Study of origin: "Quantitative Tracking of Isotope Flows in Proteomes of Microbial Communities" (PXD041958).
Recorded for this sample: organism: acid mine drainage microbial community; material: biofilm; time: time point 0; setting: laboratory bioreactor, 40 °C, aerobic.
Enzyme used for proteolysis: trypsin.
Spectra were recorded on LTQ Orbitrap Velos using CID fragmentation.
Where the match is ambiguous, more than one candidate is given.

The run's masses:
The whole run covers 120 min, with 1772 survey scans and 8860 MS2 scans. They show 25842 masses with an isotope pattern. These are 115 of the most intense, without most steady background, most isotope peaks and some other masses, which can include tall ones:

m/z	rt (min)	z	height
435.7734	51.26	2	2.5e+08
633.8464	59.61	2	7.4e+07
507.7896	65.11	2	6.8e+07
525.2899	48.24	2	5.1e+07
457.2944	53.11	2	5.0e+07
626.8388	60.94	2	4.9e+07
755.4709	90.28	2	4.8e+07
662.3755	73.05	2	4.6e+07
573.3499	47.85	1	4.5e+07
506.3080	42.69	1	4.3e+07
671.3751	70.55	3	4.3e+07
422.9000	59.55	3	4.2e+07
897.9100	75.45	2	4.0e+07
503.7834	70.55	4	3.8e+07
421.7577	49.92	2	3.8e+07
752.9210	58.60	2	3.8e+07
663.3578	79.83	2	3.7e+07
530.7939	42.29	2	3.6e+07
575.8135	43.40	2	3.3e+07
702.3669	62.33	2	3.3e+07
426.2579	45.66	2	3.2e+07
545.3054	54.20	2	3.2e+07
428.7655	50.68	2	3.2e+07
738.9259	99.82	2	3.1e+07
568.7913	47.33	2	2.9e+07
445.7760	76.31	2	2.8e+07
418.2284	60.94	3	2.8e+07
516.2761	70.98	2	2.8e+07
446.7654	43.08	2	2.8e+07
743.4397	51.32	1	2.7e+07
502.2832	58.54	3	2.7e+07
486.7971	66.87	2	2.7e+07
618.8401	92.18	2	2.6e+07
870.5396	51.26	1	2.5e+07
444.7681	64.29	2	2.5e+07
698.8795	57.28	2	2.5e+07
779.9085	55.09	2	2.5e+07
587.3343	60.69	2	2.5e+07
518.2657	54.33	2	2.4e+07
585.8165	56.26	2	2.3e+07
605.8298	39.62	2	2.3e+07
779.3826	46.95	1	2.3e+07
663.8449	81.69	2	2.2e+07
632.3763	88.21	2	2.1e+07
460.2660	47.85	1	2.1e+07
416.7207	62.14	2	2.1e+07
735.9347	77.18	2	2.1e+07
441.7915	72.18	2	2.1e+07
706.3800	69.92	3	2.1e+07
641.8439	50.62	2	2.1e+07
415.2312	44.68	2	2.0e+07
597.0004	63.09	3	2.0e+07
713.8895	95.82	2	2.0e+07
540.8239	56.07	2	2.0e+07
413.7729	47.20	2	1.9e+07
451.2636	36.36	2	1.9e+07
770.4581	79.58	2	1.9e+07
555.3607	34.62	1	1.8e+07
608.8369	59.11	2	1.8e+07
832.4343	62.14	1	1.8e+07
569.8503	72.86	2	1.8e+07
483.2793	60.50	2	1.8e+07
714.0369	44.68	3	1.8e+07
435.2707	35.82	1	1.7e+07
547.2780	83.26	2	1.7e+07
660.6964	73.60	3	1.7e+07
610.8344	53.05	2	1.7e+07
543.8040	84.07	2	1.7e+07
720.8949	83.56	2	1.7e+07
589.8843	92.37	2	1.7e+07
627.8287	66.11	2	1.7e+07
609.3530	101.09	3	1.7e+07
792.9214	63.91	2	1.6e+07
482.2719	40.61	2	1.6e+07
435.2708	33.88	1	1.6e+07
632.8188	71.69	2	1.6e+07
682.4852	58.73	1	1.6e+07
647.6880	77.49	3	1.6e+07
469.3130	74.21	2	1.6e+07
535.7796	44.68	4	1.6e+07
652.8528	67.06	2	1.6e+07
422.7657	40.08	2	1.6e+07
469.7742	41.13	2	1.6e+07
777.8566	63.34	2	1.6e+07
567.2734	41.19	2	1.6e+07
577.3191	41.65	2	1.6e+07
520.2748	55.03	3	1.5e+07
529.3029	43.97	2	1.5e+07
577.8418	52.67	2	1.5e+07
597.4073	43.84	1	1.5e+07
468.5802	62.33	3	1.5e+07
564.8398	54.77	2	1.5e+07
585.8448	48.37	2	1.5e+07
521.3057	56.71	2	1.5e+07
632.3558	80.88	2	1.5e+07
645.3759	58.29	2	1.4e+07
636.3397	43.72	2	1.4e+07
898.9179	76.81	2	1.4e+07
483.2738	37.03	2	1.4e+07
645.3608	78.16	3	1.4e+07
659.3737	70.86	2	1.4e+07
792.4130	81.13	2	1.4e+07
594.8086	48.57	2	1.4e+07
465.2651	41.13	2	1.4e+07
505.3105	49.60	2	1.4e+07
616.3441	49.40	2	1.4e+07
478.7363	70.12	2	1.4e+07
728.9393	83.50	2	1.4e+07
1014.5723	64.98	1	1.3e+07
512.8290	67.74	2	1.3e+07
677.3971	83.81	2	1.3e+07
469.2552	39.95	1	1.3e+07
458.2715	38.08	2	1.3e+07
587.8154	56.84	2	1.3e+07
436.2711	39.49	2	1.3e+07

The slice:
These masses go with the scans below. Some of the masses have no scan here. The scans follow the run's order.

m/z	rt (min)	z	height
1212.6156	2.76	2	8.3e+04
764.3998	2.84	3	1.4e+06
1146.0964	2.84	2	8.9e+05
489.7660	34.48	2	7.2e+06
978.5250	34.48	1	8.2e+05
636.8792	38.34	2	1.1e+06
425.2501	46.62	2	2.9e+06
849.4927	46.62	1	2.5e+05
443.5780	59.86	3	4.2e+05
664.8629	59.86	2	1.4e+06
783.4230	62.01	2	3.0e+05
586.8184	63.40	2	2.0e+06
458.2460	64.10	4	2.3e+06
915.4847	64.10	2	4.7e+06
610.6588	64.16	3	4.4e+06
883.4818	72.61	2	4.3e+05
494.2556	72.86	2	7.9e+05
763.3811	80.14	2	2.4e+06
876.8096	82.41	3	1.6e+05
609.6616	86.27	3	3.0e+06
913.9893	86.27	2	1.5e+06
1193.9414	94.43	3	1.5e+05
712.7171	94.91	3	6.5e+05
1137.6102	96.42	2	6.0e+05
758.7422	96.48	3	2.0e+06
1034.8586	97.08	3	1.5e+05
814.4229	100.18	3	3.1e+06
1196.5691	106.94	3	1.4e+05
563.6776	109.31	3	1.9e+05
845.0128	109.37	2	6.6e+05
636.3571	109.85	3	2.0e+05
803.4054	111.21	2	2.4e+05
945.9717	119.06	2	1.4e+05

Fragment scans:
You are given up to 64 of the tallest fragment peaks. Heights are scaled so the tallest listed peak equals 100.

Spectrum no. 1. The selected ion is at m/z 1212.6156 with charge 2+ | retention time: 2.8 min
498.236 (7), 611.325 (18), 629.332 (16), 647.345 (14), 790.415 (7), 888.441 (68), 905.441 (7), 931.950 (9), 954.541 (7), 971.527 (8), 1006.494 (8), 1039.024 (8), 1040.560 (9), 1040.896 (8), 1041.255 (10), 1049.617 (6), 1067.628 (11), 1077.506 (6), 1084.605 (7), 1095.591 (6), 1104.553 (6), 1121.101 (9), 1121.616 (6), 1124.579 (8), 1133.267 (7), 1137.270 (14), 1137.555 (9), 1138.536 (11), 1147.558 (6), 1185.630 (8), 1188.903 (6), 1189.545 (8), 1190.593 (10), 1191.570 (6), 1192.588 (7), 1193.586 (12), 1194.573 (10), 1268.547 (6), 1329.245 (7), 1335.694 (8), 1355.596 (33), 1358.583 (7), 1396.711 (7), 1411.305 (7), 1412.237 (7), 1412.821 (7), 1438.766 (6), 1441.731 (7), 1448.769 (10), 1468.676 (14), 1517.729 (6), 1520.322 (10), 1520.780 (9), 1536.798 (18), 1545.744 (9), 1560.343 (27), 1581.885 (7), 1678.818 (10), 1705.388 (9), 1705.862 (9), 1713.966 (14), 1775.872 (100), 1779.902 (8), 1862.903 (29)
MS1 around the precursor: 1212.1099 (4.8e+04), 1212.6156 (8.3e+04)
Assignment: LTMTLSPPLLSMMTDELLMER picked at isotope +2 0.99
Matched peaks:
b6-H2O+	629.332
b6+	647.345
y6+	790.415
y15++	888.441
y7+	905.441
y16++	931.950
b9+	954.541
y8+	1006.494
y18++	1039.024
b10-H2O+	1049.617
b10+	1067.628
y19++	1104.553
y10+	1268.547
y11+	1355.596
y12+	1468.676
y14+	1678.818
y15+	1775.872
y16+	1862.903

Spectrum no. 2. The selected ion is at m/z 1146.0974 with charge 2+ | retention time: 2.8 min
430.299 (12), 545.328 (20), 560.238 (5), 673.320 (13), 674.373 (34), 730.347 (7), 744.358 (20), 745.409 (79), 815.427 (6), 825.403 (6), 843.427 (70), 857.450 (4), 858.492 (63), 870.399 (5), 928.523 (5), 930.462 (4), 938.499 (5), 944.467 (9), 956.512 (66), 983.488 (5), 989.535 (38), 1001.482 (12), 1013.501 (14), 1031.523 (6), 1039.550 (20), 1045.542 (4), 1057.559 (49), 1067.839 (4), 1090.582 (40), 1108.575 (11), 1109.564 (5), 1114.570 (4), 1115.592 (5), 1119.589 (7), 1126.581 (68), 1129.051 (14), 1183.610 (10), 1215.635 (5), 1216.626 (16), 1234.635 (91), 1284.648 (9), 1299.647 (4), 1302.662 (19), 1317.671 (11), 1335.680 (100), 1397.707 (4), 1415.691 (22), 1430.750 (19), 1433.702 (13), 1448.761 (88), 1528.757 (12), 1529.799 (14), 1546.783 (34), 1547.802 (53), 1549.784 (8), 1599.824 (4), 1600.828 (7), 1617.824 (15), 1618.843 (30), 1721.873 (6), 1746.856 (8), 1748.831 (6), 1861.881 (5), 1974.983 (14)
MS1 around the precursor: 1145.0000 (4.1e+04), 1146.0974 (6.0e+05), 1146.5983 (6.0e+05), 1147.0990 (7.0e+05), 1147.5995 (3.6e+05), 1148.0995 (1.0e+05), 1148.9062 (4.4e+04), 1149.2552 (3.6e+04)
Assignment: AMLEDIAVLTSGTMIAEDLGLK 0.99
Matched peaks:
y4+	430.299
y5+	545.328
b5+	560.238
b6+	673.320
y6+	674.373
b7+	744.358
y7+	745.409
a8+	815.427
b8+	843.427
y8+	858.492
b9-H2O+	938.499
b9+	956.512
y9+	989.535
b10-H2O+	1039.550
b10+	1057.559
y10+	1090.582
b11-H2O+	1126.581
b12-H2O+	1183.610
y12-H2O+	1216.626
y12+	1234.635
b13-H2O+	1284.648
b13+	1302.662
y13-H2O+	1317.671
y13+	1335.680
b14-H2O+	1415.691
y14-H2O+	1430.750
b14+	1433.702
y14+	1448.761
b15-H2O+	1528.757
b15+	1546.783
b16-H2O+	1599.824
b16-H2O+ M+1	1600.828
b16+	1617.824
b17+	1746.856
b18+	1861.881
b19+	1974.983

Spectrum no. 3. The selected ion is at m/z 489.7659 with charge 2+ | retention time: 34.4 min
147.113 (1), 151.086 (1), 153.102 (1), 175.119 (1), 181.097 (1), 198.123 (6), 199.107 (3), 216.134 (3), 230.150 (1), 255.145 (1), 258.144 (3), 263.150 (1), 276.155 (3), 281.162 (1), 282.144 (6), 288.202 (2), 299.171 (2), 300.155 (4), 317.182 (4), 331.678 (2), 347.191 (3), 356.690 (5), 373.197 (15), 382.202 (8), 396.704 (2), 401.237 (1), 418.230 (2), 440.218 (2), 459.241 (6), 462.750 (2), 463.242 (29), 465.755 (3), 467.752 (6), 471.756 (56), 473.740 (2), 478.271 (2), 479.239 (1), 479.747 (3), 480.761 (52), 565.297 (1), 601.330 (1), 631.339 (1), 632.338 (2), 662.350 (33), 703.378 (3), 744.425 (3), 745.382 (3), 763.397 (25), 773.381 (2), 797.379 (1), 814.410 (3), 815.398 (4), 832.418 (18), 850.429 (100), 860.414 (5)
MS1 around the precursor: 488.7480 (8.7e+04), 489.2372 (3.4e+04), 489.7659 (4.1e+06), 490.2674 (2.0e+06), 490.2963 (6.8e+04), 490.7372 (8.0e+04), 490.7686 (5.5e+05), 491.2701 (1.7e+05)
Assignment: KSTPFAAQ(deam)K 0.99
Matched peaks:
y1+	147.113
b2-H2O+	198.123
b2-NH3+	199.107
b2+	216.134
y2-H2O+	258.144
y2+	276.155
b3-H2O+	299.171
b3-NH3+	300.155
b3+	317.182
y6++	331.678
y3+	347.191
y7-H2O++	373.197
y7++	382.202
y4+	418.230
precursor-H2O++	480.761
y5+	565.297
b6+	632.338
y6+	662.350
b7+	703.378
y7-H2O+	745.382
y7+	763.397
b8-H2O+	814.410
b8-NH3+	815.398
b8+	832.418
y8+	850.429

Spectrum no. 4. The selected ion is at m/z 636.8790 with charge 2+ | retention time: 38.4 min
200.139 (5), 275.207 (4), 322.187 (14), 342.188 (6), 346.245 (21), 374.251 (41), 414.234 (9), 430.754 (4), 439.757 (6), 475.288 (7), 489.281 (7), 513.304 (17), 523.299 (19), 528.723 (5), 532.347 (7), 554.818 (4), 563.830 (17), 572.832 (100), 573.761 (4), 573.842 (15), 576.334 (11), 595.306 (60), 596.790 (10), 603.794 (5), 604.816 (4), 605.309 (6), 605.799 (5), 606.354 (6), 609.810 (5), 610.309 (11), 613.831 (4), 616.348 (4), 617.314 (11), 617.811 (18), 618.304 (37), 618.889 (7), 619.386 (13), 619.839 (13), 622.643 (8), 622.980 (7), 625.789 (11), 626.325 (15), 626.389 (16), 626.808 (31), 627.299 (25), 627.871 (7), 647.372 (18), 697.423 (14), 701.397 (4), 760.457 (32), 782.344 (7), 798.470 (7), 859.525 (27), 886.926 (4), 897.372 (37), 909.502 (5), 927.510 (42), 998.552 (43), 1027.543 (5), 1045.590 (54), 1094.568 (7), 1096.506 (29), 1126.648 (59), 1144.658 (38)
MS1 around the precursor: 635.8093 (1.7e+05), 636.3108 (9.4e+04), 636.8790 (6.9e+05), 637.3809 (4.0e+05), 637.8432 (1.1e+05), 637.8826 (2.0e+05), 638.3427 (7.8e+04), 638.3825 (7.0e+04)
Assignment: KVGEVLATEAKK 0.99
Matched peaks:
AK internal	200.139
y2+	275.207
y3+	346.245
b4+	414.234
y4+	475.288
b5+	513.304
y10++	523.299
b11-H2O++	554.818
b11++	563.830
y11++	572.832
y5+	576.334
b6+	626.389
precursor-H2O++	627.871
y6+	647.372
b7+	697.423
y7+	760.457
b8+	798.470
y8+	859.525
b9-H2O+	909.502
b9+	927.510
b10+	998.552
y10+	1045.590
b11+	1126.648
y11+	1144.658

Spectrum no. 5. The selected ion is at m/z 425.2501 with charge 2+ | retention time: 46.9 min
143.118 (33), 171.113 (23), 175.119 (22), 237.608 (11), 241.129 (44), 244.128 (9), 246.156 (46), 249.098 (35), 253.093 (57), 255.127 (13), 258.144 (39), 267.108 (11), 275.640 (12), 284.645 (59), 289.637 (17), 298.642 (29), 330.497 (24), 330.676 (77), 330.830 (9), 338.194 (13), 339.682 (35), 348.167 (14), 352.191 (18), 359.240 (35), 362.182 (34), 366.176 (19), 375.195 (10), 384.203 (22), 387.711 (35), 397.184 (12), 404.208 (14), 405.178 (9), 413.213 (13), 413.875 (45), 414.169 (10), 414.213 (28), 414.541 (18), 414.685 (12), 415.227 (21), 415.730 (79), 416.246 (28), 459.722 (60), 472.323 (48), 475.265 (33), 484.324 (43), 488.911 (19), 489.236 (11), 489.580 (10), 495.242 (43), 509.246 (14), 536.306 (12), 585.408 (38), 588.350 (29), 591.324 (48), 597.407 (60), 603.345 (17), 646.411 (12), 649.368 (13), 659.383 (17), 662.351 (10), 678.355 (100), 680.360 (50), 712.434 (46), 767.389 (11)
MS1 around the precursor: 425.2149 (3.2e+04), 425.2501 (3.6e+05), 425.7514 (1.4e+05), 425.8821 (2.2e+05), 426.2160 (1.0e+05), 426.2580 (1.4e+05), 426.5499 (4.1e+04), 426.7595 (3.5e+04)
Assignment: HDLPVIR 0.85
Matched peaks:
y1+	175.119
b2+	253.093
b6++	338.194
b3-H2O+	348.167
b3+	366.176
precursor-H2O++	416.246
y4+	484.324
y5+	597.407
y6+	712.434

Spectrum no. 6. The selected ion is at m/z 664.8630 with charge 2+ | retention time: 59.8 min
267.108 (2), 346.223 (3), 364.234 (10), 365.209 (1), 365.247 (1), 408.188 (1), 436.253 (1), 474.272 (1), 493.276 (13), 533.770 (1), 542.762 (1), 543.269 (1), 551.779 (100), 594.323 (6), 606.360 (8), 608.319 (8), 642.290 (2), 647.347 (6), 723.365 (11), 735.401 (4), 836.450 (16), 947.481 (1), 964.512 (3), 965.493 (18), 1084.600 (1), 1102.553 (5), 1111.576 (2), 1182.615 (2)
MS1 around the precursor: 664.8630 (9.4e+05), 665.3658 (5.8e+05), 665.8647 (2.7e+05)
Assignment: ILHEIQ(deam)TGAFAK 0.99
Matched peaks:
HE internal	267.108
b3-H2O+	346.223
b3+	364.234
y4+	436.253
b4+	493.276
y10-NH3++	543.269
y10++	551.779
y6+	594.323
b5+	606.360
y11++	608.319
y7+	723.365
b6+	735.401
b7+	836.450
b9-NH3+	947.481
b9+	964.512
y9+	965.493
y10+	1102.553
b10+	1111.576
b11+	1182.615

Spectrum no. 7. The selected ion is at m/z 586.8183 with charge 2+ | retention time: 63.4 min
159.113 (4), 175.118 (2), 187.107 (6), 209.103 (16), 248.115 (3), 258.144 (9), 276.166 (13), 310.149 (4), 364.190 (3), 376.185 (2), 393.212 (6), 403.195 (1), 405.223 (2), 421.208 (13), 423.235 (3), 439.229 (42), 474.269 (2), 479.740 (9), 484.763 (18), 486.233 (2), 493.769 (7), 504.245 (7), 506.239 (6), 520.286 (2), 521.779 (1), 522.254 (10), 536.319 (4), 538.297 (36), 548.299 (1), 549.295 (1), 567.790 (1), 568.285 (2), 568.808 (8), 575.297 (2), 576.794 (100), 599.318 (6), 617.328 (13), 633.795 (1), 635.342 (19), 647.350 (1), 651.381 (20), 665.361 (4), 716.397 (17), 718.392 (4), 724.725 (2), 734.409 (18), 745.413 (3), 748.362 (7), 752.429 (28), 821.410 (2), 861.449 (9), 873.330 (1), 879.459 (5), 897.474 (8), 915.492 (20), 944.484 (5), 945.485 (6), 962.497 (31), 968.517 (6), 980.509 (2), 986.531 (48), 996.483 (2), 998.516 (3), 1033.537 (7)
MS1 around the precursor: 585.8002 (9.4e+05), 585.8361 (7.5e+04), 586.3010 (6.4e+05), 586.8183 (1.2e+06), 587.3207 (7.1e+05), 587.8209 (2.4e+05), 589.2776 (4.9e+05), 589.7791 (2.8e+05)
Assignment: SVAYTLVYTR 0.99
Matched peaks:
a2+	159.113
y1+	175.118
b2+	187.107
b3+	258.144
y2+	276.166
a4+	393.212
b4-H2O+	403.195
b4+	421.208
y3+	439.229
y8-H2O++	484.763
y8++	493.769
b5-H2O+	504.245
y4-H2O+	520.286
b5+	522.254
y4+	538.297
b6-H2O+	617.328
b6+	635.342
y5+	651.381
b7-H2O+	716.397
b7+	734.409
y6+	752.429
b8-H2O+	879.459
b8+	897.474
y7+	915.492
y8-H2O+	968.517
b9-H2O+	980.509
y8+	986.531
b9+	998.516

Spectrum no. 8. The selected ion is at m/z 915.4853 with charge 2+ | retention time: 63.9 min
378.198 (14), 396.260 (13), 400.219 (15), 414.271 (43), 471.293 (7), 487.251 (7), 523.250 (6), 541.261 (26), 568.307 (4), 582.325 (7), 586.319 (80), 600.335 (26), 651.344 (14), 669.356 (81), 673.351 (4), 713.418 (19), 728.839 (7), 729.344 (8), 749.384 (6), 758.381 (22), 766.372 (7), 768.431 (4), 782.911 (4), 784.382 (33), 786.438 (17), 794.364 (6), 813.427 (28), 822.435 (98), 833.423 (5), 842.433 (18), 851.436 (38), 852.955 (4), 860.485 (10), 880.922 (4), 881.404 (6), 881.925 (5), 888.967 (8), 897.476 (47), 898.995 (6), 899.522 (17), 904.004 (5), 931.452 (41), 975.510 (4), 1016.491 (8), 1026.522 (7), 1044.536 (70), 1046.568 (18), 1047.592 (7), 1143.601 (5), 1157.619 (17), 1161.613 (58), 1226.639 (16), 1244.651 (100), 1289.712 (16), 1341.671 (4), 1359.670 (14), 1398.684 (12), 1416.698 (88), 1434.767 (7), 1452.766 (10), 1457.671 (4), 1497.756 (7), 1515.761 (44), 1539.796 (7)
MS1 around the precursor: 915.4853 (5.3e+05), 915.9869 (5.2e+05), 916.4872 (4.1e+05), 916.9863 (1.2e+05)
Assignment: SVKVGDSILFDKYSGSK 0.99
Matched peaks:
y4+	378.198
b4-H2O+	396.260
KVGD internal	400.219
b4+	414.271
b5+	471.293
y5-H2O+	523.250
y5+	541.261
b6-H2O+	568.307
b6+	586.319
y6-H2O+	651.344
y6+	669.356
b7+	673.351
y14-H2O++	749.384
y14++	758.381
y7-H2O+	766.372
b8-H2O+	768.431
y7+	784.382
b8+	786.438
y15-H2O++	813.427
y15++	822.435
b16-H2O++	833.423
b16++	842.433
b9+	899.522
y8+	931.452
y9-H2O+	1026.522
y9+	1044.536
b11-H2O+	1143.601
y10+	1157.619
b11+	1161.613
y11-H2O+	1226.639
y11+	1244.651
b12+	1289.712
y12-H2O+	1341.671
y12+	1359.670
y13-H2O+	1398.684
y13+	1416.698
b13-H2O+	1434.767
b13+	1452.766
y14-H2O+	1497.756
y14+	1515.761
b14+	1539.796

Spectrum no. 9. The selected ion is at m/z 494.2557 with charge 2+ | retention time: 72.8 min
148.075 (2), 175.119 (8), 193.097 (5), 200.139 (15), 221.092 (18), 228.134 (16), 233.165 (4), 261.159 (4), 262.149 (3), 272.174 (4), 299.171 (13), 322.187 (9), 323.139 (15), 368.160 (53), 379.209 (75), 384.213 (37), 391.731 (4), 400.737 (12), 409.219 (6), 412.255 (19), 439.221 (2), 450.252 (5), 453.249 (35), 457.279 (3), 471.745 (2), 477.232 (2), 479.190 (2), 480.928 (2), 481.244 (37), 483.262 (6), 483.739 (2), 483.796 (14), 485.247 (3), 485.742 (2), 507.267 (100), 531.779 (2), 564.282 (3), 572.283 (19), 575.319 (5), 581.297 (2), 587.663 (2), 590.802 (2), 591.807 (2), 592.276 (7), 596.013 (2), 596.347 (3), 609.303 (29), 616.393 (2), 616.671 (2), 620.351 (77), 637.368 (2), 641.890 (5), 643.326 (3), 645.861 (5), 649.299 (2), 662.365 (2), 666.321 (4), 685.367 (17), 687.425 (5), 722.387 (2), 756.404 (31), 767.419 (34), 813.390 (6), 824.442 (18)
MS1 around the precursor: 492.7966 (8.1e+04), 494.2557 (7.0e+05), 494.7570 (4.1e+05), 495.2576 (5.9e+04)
Assignment: YGFIQGFR 0.99
Matched peaks:
y1+	175.119
a2+	193.097
b2+	221.092
FI-CO internal	233.165
FI internal	261.159
IQG internal	299.171
y2+	322.187
b3+	368.160
y3+	379.209
y6++	384.213
a4+	453.249
b4+	481.244
precursor-H2O++	485.247
precursor-NH3++	485.742
y4+	507.267
b5-NH3+	592.276
b5+	609.303
y5+	620.351
b6-NH3+	649.299
b6+	666.321
y6+	767.419
b7+	813.390
y7+	824.442

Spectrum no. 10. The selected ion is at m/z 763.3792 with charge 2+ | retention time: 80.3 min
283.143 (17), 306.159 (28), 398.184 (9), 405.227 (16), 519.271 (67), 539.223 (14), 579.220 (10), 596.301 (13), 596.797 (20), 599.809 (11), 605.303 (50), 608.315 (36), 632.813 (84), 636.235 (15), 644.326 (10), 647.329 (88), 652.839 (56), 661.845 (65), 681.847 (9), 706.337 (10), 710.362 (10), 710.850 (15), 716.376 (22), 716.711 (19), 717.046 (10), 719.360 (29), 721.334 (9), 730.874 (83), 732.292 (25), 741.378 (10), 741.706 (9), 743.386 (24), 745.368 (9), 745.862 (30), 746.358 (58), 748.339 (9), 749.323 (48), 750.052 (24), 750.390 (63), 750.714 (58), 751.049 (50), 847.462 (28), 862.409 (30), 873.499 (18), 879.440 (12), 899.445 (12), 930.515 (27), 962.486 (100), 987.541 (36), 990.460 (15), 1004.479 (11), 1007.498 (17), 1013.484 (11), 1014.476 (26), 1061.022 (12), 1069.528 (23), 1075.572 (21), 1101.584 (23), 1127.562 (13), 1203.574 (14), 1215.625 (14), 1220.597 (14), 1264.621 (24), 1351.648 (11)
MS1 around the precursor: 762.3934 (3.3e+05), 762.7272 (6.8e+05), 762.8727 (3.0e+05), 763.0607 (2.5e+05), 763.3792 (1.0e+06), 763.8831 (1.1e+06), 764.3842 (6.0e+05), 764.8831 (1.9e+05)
Assignment: YFNNGGILQNVMR 0.99
Matched peaks:
a2+	283.143
y2+	306.159
y3+	405.227
y4+	519.271
b4+	539.223
b5-NH3+	579.220
y11-NH3++	599.809
y11++	608.315
b6-NH3+	636.235
y5+	647.329
y12++	681.847
y6-NH3+	743.386
b7-H2O+	748.339
b7-NH3+	749.323
b8-NH3+	862.409
y7+	873.499
b8+	879.440
y8+	930.515
y9+	987.541
b9-NH3+	990.460
b9+	1007.498
y10+	1101.584
b11-NH3+	1203.574
y11+	1215.625
b11+	1220.597
b12+	1351.648

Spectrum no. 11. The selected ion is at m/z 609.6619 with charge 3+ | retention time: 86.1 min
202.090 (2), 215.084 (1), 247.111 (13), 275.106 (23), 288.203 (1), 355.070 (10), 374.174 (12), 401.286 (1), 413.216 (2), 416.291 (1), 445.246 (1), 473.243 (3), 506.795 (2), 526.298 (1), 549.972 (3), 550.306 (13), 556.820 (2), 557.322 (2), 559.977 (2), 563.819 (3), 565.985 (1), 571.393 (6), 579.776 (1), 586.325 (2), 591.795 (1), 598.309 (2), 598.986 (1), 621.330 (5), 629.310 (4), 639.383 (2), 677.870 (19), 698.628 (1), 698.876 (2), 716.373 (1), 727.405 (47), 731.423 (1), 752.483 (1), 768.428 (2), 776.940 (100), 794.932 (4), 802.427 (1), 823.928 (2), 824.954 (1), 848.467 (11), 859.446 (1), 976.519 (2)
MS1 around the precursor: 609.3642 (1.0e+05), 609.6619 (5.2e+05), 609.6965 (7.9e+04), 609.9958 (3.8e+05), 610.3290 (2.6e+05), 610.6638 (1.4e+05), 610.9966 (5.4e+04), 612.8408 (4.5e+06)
Assignment: MEVILDNPYILIHEK 0.80; or MEIVLDNPYILIHEK 0.15
Two adjacent residues could be the other way round.
Matched peaks (best match):
y3+	413.216
a4+	445.246
b4+	473.243
y8++	506.795
y4+	526.298
y9++	563.819
y14+++	565.985
b5+	586.325
y10++	621.330
y5+	639.383
y11++	677.870
y14++	848.467

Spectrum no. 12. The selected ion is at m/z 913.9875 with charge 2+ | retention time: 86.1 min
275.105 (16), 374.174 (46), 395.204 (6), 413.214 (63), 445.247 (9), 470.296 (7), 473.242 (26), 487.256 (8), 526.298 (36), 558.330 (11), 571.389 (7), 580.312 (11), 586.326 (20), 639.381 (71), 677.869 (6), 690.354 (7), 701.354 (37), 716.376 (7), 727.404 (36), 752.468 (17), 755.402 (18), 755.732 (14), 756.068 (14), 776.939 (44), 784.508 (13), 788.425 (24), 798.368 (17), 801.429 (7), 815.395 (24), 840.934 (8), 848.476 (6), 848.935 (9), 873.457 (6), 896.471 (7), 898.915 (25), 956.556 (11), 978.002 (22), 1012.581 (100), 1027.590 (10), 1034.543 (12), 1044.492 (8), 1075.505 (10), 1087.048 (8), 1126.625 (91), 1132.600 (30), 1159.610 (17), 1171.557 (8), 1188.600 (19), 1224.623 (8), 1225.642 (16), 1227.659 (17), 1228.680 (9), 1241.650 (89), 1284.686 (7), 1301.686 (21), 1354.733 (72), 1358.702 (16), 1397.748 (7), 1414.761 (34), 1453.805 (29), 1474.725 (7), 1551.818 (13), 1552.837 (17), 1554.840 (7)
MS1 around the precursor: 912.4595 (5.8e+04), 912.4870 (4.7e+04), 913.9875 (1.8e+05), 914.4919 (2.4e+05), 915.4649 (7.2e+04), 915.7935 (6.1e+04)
Assignment: MEIVLDNPYILIHEK 0.70
Matched peaks:
b3+	374.174
y3-H2O+	395.204
y3+	413.214
a4+	445.247
b4+	473.242
y4+	526.298
a5+	558.330
b5+	586.326
y5+	639.381
y11++	677.869
b6+	701.354
y12++	727.404
y6+	752.468
b7-NH3+	798.368
b7+	815.395
b14++	840.934
y14++	848.476
y8+	1012.581
b9+	1075.505
y9+	1126.625
b10-NH3+	1171.557
b10+	1188.600
y10-NH3+	1224.623
y10+	1241.650
b11+	1301.686
y11+	1354.733
b12-NH3+	1397.748
b12+	1414.761
y12+	1453.805
b13+	1551.818

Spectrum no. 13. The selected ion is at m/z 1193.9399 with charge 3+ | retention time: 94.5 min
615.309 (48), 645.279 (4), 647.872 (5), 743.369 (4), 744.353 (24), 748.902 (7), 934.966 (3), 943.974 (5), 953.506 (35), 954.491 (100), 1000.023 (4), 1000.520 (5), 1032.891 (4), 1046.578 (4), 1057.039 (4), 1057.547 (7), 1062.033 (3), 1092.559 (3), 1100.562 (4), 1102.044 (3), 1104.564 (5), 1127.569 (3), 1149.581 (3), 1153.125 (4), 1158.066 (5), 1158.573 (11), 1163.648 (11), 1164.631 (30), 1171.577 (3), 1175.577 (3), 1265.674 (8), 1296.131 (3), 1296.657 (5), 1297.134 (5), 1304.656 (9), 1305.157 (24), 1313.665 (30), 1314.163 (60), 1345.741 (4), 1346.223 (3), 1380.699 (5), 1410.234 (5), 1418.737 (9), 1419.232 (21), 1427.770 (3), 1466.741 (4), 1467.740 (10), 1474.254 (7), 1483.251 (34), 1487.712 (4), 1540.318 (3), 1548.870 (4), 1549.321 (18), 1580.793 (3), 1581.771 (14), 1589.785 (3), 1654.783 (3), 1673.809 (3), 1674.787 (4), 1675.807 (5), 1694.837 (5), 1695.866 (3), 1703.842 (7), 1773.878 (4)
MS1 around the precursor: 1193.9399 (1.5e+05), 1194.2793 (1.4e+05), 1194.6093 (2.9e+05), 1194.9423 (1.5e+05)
Assignment: SYTMPFYSGLKQNGVVLINSDTPIPLQ(deam)PDEVR 0.90
Matched peaks:
y5+	615.309
y6+	744.353
b17-NH3++	934.966
y8+	954.491
b18++	1000.023
b18++ M+1	1000.520
b19++	1057.039
b19++ M+1	1057.547
b20++	1100.562
b21-NH3++	1149.581
y21++	1153.125
b21++	1158.066
b21++ M+1	1158.573
y10+	1164.631
y11+	1265.674
b24-H2O++	1304.656
b24-NH3++	1305.157
b24++	1313.665
b24++ M+1	1314.163
y25++	1345.741
y12+	1380.699
b26-NH3++	1410.234
b26++	1418.737
b26++ M+1	1419.232
y13+	1467.740
b27-H2O++	1474.254
b27++	1483.251
y28-H2O++	1540.318
y28++	1549.321
b29-NH3++	1580.793
y14+	1581.771
b15+	1673.809
y15+	1694.837

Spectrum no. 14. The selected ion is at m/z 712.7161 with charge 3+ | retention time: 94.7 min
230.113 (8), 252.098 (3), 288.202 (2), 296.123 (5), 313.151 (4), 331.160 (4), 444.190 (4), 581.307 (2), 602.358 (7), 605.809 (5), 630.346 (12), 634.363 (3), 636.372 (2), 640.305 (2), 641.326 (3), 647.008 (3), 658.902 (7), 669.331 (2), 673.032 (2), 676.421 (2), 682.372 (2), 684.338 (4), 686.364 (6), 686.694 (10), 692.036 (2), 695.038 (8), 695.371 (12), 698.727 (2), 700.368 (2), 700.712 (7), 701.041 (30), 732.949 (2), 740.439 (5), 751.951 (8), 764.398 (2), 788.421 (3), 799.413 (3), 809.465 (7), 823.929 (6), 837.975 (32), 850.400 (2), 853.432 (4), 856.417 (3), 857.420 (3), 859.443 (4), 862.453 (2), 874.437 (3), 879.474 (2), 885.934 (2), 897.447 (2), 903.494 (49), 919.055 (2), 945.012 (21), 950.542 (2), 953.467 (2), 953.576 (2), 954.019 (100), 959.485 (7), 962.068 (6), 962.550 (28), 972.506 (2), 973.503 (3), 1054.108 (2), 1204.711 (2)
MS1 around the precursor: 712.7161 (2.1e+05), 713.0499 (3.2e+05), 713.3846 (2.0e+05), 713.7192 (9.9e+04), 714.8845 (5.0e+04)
Assignment: TQTMGDSVIPVLITVYKDR 0.90
Matched peaks:
b2+	230.113
b3-H2O+	313.151
b3+	331.160
b4-H2O+	444.190
y4+	581.307
y10++	602.358
y11++	658.902
y13++	751.951
y6-NH3+	764.398
y14++	809.465
y15++	837.975
y16++	903.494
y17-H2O++	945.012
y17++	954.019
b18-H2O++	972.506

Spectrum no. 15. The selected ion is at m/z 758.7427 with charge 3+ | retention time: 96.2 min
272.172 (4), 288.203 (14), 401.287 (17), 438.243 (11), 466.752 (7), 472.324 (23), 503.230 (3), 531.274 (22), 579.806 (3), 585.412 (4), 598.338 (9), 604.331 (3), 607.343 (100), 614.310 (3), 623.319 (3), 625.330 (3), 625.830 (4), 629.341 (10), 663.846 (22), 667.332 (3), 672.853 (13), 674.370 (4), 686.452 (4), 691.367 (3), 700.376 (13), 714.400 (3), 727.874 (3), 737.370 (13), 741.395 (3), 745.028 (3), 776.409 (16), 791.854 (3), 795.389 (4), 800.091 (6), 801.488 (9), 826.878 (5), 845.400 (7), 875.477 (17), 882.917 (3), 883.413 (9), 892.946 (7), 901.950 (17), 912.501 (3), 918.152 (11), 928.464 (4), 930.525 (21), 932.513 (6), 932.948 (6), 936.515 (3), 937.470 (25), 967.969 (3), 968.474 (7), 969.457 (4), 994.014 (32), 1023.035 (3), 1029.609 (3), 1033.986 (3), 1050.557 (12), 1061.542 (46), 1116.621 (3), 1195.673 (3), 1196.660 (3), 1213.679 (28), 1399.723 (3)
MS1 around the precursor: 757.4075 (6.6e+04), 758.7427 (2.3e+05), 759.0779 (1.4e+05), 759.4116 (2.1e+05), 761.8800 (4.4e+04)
Assignment: RFQ(deam)PVFVGEPSVEDTIAILR 0.95
Matched peaks:
y2+	288.203
y3+	401.287
b7++	438.243
b8++	466.752
y4+	472.324
b9++	531.274
b10++	579.806
y5+	585.412
y11-H2O++	598.338
y11++	607.343
b11-H2O++	614.310
b11++	623.319
b5+	629.341
b12-H2O++	663.846
b12++	672.853
y6+	686.452
y13-H2O++	691.367
y13++	700.376
b13++	737.370
y14-NH3++	741.395
b6+	776.409
y7+	801.488
b15++	845.400
b7+	875.477
b16-H2O++	892.946
b16++	901.950
b17-H2O++	928.464
y8+	930.525
b17++	937.470
b18++	994.014
b19++	1050.557
b9+	1061.542
y10+	1116.621
y11-H2O+	1195.673
y11-NH3+	1196.660
y11+	1213.679
y13+	1399.723

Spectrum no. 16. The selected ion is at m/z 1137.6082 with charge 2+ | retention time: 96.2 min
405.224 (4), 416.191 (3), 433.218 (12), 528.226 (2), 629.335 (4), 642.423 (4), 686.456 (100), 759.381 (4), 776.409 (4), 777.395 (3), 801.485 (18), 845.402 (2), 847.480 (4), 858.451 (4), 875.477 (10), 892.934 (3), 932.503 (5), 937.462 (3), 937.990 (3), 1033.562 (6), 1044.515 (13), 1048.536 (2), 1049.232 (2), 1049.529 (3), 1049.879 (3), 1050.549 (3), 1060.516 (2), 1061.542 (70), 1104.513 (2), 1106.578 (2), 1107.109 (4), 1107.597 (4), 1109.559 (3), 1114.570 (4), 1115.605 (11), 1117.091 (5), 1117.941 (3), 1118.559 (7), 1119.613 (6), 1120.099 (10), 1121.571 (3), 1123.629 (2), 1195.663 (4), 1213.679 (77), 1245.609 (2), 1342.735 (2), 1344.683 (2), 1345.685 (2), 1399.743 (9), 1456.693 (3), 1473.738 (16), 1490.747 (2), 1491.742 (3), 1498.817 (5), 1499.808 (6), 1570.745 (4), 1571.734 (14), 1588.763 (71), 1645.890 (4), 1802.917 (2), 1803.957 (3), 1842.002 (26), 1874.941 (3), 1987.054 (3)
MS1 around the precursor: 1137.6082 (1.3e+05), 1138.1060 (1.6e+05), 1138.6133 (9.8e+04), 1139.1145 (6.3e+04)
The same neutral mass as scan 15, at another charge and at about the same time. Recurring here: that scan's b9+, b15++, b17++, b19++, y6+, y7+, y11+ and y13+.
Assignment: RFQ(deam)PVFVGEPSVEDTIAILR 0.95
Matched peaks:
a3+	405.224
b3-NH3+	416.191
b3+	433.218
PSVED internal	528.226
b5+	629.335
y6+	686.456
b6-NH3+	759.381
b6+	776.409
y7+	801.485
b15++	845.402
a7+	847.480
b7-NH3+	858.451
b7+	875.477
b16-H2O++	892.934
b8+	932.503
b17++	937.462
b9-NH3+	1044.515
b19++	1050.549
b9+	1061.542
y11-H2O+	1195.663
y11+	1213.679
b11+	1245.609
y12+	1342.735
b12+	1344.683
b12+ M+1	1345.685
y13+	1399.743
b13-NH3+	1456.693
b13+	1473.738
y14+	1498.817
y14+ M+1	1499.808
b14-H2O+	1570.745
b14-NH3+	1571.734
b14+	1588.763
y15+	1645.890
b16+	1802.917
y17+	1842.002
b18+	1987.054

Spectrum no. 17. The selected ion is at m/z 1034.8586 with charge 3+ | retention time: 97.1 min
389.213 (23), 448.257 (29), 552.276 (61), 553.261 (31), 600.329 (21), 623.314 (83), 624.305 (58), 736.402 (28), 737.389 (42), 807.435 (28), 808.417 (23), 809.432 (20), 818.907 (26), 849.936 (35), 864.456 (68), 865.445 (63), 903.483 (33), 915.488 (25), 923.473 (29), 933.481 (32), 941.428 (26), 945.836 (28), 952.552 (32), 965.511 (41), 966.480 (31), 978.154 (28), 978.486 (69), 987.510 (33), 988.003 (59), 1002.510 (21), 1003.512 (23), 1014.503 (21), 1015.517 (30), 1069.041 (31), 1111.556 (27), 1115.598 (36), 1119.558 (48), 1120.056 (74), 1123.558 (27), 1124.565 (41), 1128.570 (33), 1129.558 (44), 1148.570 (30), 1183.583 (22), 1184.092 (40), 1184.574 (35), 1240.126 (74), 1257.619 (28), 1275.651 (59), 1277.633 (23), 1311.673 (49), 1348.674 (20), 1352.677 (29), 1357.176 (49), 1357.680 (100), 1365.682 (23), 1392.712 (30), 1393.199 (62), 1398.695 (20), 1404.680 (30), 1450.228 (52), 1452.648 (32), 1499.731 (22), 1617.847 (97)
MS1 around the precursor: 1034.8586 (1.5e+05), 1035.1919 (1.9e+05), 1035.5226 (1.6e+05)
Assignment: unassigned

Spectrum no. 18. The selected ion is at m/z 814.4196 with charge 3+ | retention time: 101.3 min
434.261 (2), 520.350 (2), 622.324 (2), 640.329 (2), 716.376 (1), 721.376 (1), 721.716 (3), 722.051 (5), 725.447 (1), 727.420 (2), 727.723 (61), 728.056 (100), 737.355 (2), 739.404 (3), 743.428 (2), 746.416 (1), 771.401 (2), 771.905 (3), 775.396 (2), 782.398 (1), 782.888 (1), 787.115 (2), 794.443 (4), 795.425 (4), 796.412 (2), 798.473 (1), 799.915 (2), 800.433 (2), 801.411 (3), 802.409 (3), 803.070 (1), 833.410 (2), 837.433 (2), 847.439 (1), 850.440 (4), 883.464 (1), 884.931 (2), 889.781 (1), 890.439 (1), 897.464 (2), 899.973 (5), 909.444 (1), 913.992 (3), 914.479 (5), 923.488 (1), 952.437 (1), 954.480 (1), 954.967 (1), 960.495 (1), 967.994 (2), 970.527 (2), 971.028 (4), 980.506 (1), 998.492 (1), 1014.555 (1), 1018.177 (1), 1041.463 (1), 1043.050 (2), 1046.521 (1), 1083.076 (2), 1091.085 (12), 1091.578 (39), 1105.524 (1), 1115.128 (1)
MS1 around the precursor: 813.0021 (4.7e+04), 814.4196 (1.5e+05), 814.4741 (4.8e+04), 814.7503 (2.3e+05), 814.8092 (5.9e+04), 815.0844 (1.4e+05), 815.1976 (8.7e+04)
Assignment: EQTPAIVTGPPSGFFFSIQSLSK picked at isotope +3 0.45
Matched peaks:
y4+	434.261
b6-H2O+	622.324
b6+	640.329
y21+++	727.723
y21+++ M+1	728.056
b7+	739.404
y14++	771.401
y14++ M+1	771.905
y15++	799.915
y16++	850.440
b9+	897.464
y17++	899.973
y21++	1091.085
b11+	1091.578

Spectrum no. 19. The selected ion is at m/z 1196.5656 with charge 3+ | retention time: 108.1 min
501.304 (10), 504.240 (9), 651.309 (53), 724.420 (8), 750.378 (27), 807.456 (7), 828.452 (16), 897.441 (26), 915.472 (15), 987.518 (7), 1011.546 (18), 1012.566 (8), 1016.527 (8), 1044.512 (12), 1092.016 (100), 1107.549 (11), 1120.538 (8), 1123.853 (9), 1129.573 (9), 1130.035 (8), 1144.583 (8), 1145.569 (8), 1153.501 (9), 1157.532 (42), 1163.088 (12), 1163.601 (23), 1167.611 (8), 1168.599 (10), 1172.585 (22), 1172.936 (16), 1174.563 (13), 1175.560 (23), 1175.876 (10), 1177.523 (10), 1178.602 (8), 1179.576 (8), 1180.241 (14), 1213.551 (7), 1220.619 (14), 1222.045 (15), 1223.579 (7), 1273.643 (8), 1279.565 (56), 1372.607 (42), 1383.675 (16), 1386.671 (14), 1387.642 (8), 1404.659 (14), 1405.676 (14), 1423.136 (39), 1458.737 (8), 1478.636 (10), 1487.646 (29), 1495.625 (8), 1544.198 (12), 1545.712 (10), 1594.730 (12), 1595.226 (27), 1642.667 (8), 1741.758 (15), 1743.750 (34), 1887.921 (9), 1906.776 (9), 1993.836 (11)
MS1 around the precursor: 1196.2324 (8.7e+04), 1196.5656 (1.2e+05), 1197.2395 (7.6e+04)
Assignment: VTVVTLETWDEMPADDLEIEDAVHEGAEFAVR picked at isotope +1 0.90
Matched peaks:
b7-H2O+	724.420
b9-H2O+	1011.546
y20++	1092.016
b10+	1144.583
y21++	1157.532
y22-NH3++	1213.551
y22++	1222.045
b11+	1273.643
y23++	1279.565
y24++	1372.607
b12-H2O+	1386.671
b12+	1404.659
y25++	1423.136
y26-H2O++	1478.636
y26++	1487.646
y27++	1544.198
y28++	1594.730
y28++ M+1	1595.226

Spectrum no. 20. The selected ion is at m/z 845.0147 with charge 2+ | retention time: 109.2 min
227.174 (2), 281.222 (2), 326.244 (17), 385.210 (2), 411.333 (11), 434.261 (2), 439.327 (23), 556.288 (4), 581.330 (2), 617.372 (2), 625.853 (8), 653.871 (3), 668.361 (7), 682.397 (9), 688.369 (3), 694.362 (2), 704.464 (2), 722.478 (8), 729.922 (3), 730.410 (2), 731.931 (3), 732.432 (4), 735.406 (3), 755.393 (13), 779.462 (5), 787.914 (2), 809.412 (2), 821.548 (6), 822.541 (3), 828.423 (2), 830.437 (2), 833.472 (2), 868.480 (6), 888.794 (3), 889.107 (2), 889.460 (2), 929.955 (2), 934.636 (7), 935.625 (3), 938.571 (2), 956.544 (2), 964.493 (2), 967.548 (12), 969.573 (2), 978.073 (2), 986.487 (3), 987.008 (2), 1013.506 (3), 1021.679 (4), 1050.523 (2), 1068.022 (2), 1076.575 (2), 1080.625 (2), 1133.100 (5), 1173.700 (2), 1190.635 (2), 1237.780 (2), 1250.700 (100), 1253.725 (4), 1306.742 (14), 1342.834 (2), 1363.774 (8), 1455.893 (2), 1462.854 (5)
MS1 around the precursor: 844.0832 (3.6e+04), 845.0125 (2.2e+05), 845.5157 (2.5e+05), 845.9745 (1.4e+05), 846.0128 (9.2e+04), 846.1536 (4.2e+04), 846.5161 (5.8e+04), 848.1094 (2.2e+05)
Assignment: LLVIPSVVLSSFSISK 0.99
Matched peaks:
b2+	227.174
b3+	326.244
a4+	411.333
y4+	434.261
b4+	439.327
y5+	581.330
y12++	625.853
y6+	668.361
y13++	682.397
b7-H2O+	704.464
b7+	722.478
y14++	731.931
y14++ M+1	732.432
y7+	755.393
y15-H2O++	779.462
b8+	821.548
y8+	868.480
b9+	934.636
y9+	967.548
b10+	1021.679
y12+	1250.700
y13+	1363.774
b14+	1455.893
y14+	1462.854

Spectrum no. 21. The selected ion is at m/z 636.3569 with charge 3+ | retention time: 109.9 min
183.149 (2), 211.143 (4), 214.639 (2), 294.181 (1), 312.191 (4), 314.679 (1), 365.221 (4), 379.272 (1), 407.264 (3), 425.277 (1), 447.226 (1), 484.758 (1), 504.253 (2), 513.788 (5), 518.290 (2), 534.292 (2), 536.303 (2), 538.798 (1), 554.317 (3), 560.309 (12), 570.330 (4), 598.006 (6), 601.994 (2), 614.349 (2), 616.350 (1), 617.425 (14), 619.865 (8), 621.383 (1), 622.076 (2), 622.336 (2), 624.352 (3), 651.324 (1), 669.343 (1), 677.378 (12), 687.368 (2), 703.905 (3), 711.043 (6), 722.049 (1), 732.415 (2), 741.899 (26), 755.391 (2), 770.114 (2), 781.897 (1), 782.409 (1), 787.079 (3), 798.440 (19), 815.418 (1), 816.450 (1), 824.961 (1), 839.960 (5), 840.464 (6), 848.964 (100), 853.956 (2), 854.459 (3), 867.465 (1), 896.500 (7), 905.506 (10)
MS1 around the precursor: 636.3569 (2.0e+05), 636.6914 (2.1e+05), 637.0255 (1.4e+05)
Assignment: PLTLEDVLGVLEAERPR 0.99
Matched peaks:
a2+	183.149
b2+	211.143
y3++	214.639
b3-H2O+	294.181
b3+	312.191
y5++	314.679
b4-H2O+	407.264
b4+	425.277
y9++	513.788
b5-H2O+	536.303
b5+	554.317
y10++	570.330
y11++	619.865
b6+	669.343
y12++	677.378
y13++	741.899
y14++	798.440
y15-H2O++	839.960
y15-H2O++ M+1	840.464
y15++	848.964
y16-H2O++	896.500
y16++	905.506

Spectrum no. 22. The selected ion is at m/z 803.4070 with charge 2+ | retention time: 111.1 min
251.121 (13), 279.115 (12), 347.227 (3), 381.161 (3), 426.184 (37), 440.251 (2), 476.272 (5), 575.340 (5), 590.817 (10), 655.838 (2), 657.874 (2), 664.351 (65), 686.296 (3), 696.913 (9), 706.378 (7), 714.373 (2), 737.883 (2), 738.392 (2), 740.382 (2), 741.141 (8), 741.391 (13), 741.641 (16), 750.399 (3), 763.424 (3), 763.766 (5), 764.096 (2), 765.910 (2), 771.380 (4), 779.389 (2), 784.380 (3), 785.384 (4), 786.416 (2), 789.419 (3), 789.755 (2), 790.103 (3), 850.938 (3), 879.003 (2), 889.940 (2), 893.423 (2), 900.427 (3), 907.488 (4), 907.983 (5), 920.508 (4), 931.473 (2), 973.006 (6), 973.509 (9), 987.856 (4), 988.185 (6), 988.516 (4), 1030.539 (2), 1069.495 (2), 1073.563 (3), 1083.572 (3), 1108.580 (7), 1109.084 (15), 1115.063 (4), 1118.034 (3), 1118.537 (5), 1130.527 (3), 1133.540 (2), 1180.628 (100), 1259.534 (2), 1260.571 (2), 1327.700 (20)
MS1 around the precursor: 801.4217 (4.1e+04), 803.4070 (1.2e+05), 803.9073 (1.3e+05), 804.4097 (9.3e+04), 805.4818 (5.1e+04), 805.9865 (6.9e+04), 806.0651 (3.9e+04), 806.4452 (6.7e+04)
Assignment: MFFPYLTMVESLK 0.99
Matched peaks:
a2+	251.121
b2+	279.115
y3+	347.227
b3+	426.184
y4+	476.272
y5+	575.340
y10++	590.817
y11-NH3++	655.838
y11++	664.351
b5+	686.296
y6+	706.378
y12++	737.883
y7-H2O+	789.419
b7+	900.427
y8+	920.508
y9+	1083.572
b9+	1130.527
y10+	1180.628
y11+	1327.700

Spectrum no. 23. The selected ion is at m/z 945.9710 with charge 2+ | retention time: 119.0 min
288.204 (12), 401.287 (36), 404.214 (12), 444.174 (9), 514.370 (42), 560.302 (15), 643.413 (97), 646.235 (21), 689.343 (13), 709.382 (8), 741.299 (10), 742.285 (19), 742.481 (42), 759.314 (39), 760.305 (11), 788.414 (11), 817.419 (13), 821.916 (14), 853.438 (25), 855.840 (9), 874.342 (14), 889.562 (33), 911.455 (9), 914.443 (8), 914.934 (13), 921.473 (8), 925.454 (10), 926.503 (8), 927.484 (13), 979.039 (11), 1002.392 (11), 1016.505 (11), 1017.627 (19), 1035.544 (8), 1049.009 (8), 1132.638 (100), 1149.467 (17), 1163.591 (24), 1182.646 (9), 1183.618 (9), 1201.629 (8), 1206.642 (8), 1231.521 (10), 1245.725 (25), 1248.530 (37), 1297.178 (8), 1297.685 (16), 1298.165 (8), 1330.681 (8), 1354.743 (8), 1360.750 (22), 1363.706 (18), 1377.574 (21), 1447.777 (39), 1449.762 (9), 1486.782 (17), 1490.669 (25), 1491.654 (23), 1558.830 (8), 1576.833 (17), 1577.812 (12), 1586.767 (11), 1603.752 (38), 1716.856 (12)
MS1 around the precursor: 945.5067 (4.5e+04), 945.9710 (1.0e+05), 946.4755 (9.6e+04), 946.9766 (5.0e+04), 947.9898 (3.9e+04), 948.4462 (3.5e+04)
Assignment: NAEESDIDQFVELILR 0.99
Matched peaks:
y2+	288.204
y3+	401.287
b4+	444.174
y4+	514.370
y5+	643.413
b6+	646.235
b7-H2O+	741.299
b7-NH3+	742.285
y6+	742.481
b7+	759.314
y14++	853.438
b8+	874.342
y7+	889.562
b9+	1002.392
y8+	1017.627
y9+	1132.638
b10+	1149.467
b11-NH3+	1231.521
y10+	1245.725
b11+	1248.530
y11+	1360.750
b12+	1377.574
y12+	1447.777
b13+	1490.669
y13-H2O+	1558.830
y13+	1576.833
b14+	1603.752
b15+	1716.856

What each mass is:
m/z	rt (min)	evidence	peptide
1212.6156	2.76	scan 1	LTMTLSPPLLSMMTDELLMER picked at isotope +2
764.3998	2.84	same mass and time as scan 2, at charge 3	AMLEDIAVLTSGTMIAEDLGLK
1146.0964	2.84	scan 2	AMLEDIAVLTSGTMIAEDLGLK
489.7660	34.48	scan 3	KSTPFAAQ(deam)K
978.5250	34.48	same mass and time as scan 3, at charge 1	KSTPFAAQ(deam)K
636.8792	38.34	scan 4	KVGEVLATEAKK
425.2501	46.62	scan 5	HDLPVIR
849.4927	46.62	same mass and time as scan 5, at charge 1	HDLPVIR
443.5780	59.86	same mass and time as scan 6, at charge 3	ILHEIQ(deam)TGAFAK
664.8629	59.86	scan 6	ILHEIQ(deam)TGAFAK
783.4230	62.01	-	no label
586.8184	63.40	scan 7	SVAYTLVYTR
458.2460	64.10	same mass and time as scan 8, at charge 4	SVKVGDSILFDKYSGSK
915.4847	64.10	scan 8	SVKVGDSILFDKYSGSK
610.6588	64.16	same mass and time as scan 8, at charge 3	SVKVGDSILFDKYSGSK
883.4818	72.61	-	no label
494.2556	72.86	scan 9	YGFIQGFR
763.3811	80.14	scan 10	YFNNGGILQNVMR
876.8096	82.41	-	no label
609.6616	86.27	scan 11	MEVILDNPYILIHEK (uncertain)
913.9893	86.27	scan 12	MEIVLDNPYILIHEK (uncertain)
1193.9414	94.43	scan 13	SYTMPFYSGLKQNGVVLINSDTPIPLQ(deam)PDEVR
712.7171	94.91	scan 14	TQTMGDSVIPVLITVYKDR
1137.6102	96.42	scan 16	RFQ(deam)PVFVGEPSVEDTIAILR
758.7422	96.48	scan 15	RFQ(deam)PVFVGEPSVEDTIAILR
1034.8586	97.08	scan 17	no label
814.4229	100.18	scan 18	EQTPAIVTGPPSGFFFSIQSLSK picked at isotope +3 (only a guess)
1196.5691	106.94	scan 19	VTVVTLETWDEMPADDLEIEDAVHEGAEFAVR picked at isotope +1
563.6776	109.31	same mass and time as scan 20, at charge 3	LLVIPSVVLSSFSISK
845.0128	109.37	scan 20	LLVIPSVVLSSFSISK
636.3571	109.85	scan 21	PLTLEDVLGVLEAERPR
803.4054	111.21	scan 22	MFFPYLTMVESLK
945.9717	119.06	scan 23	NAEESDIDQFVELILR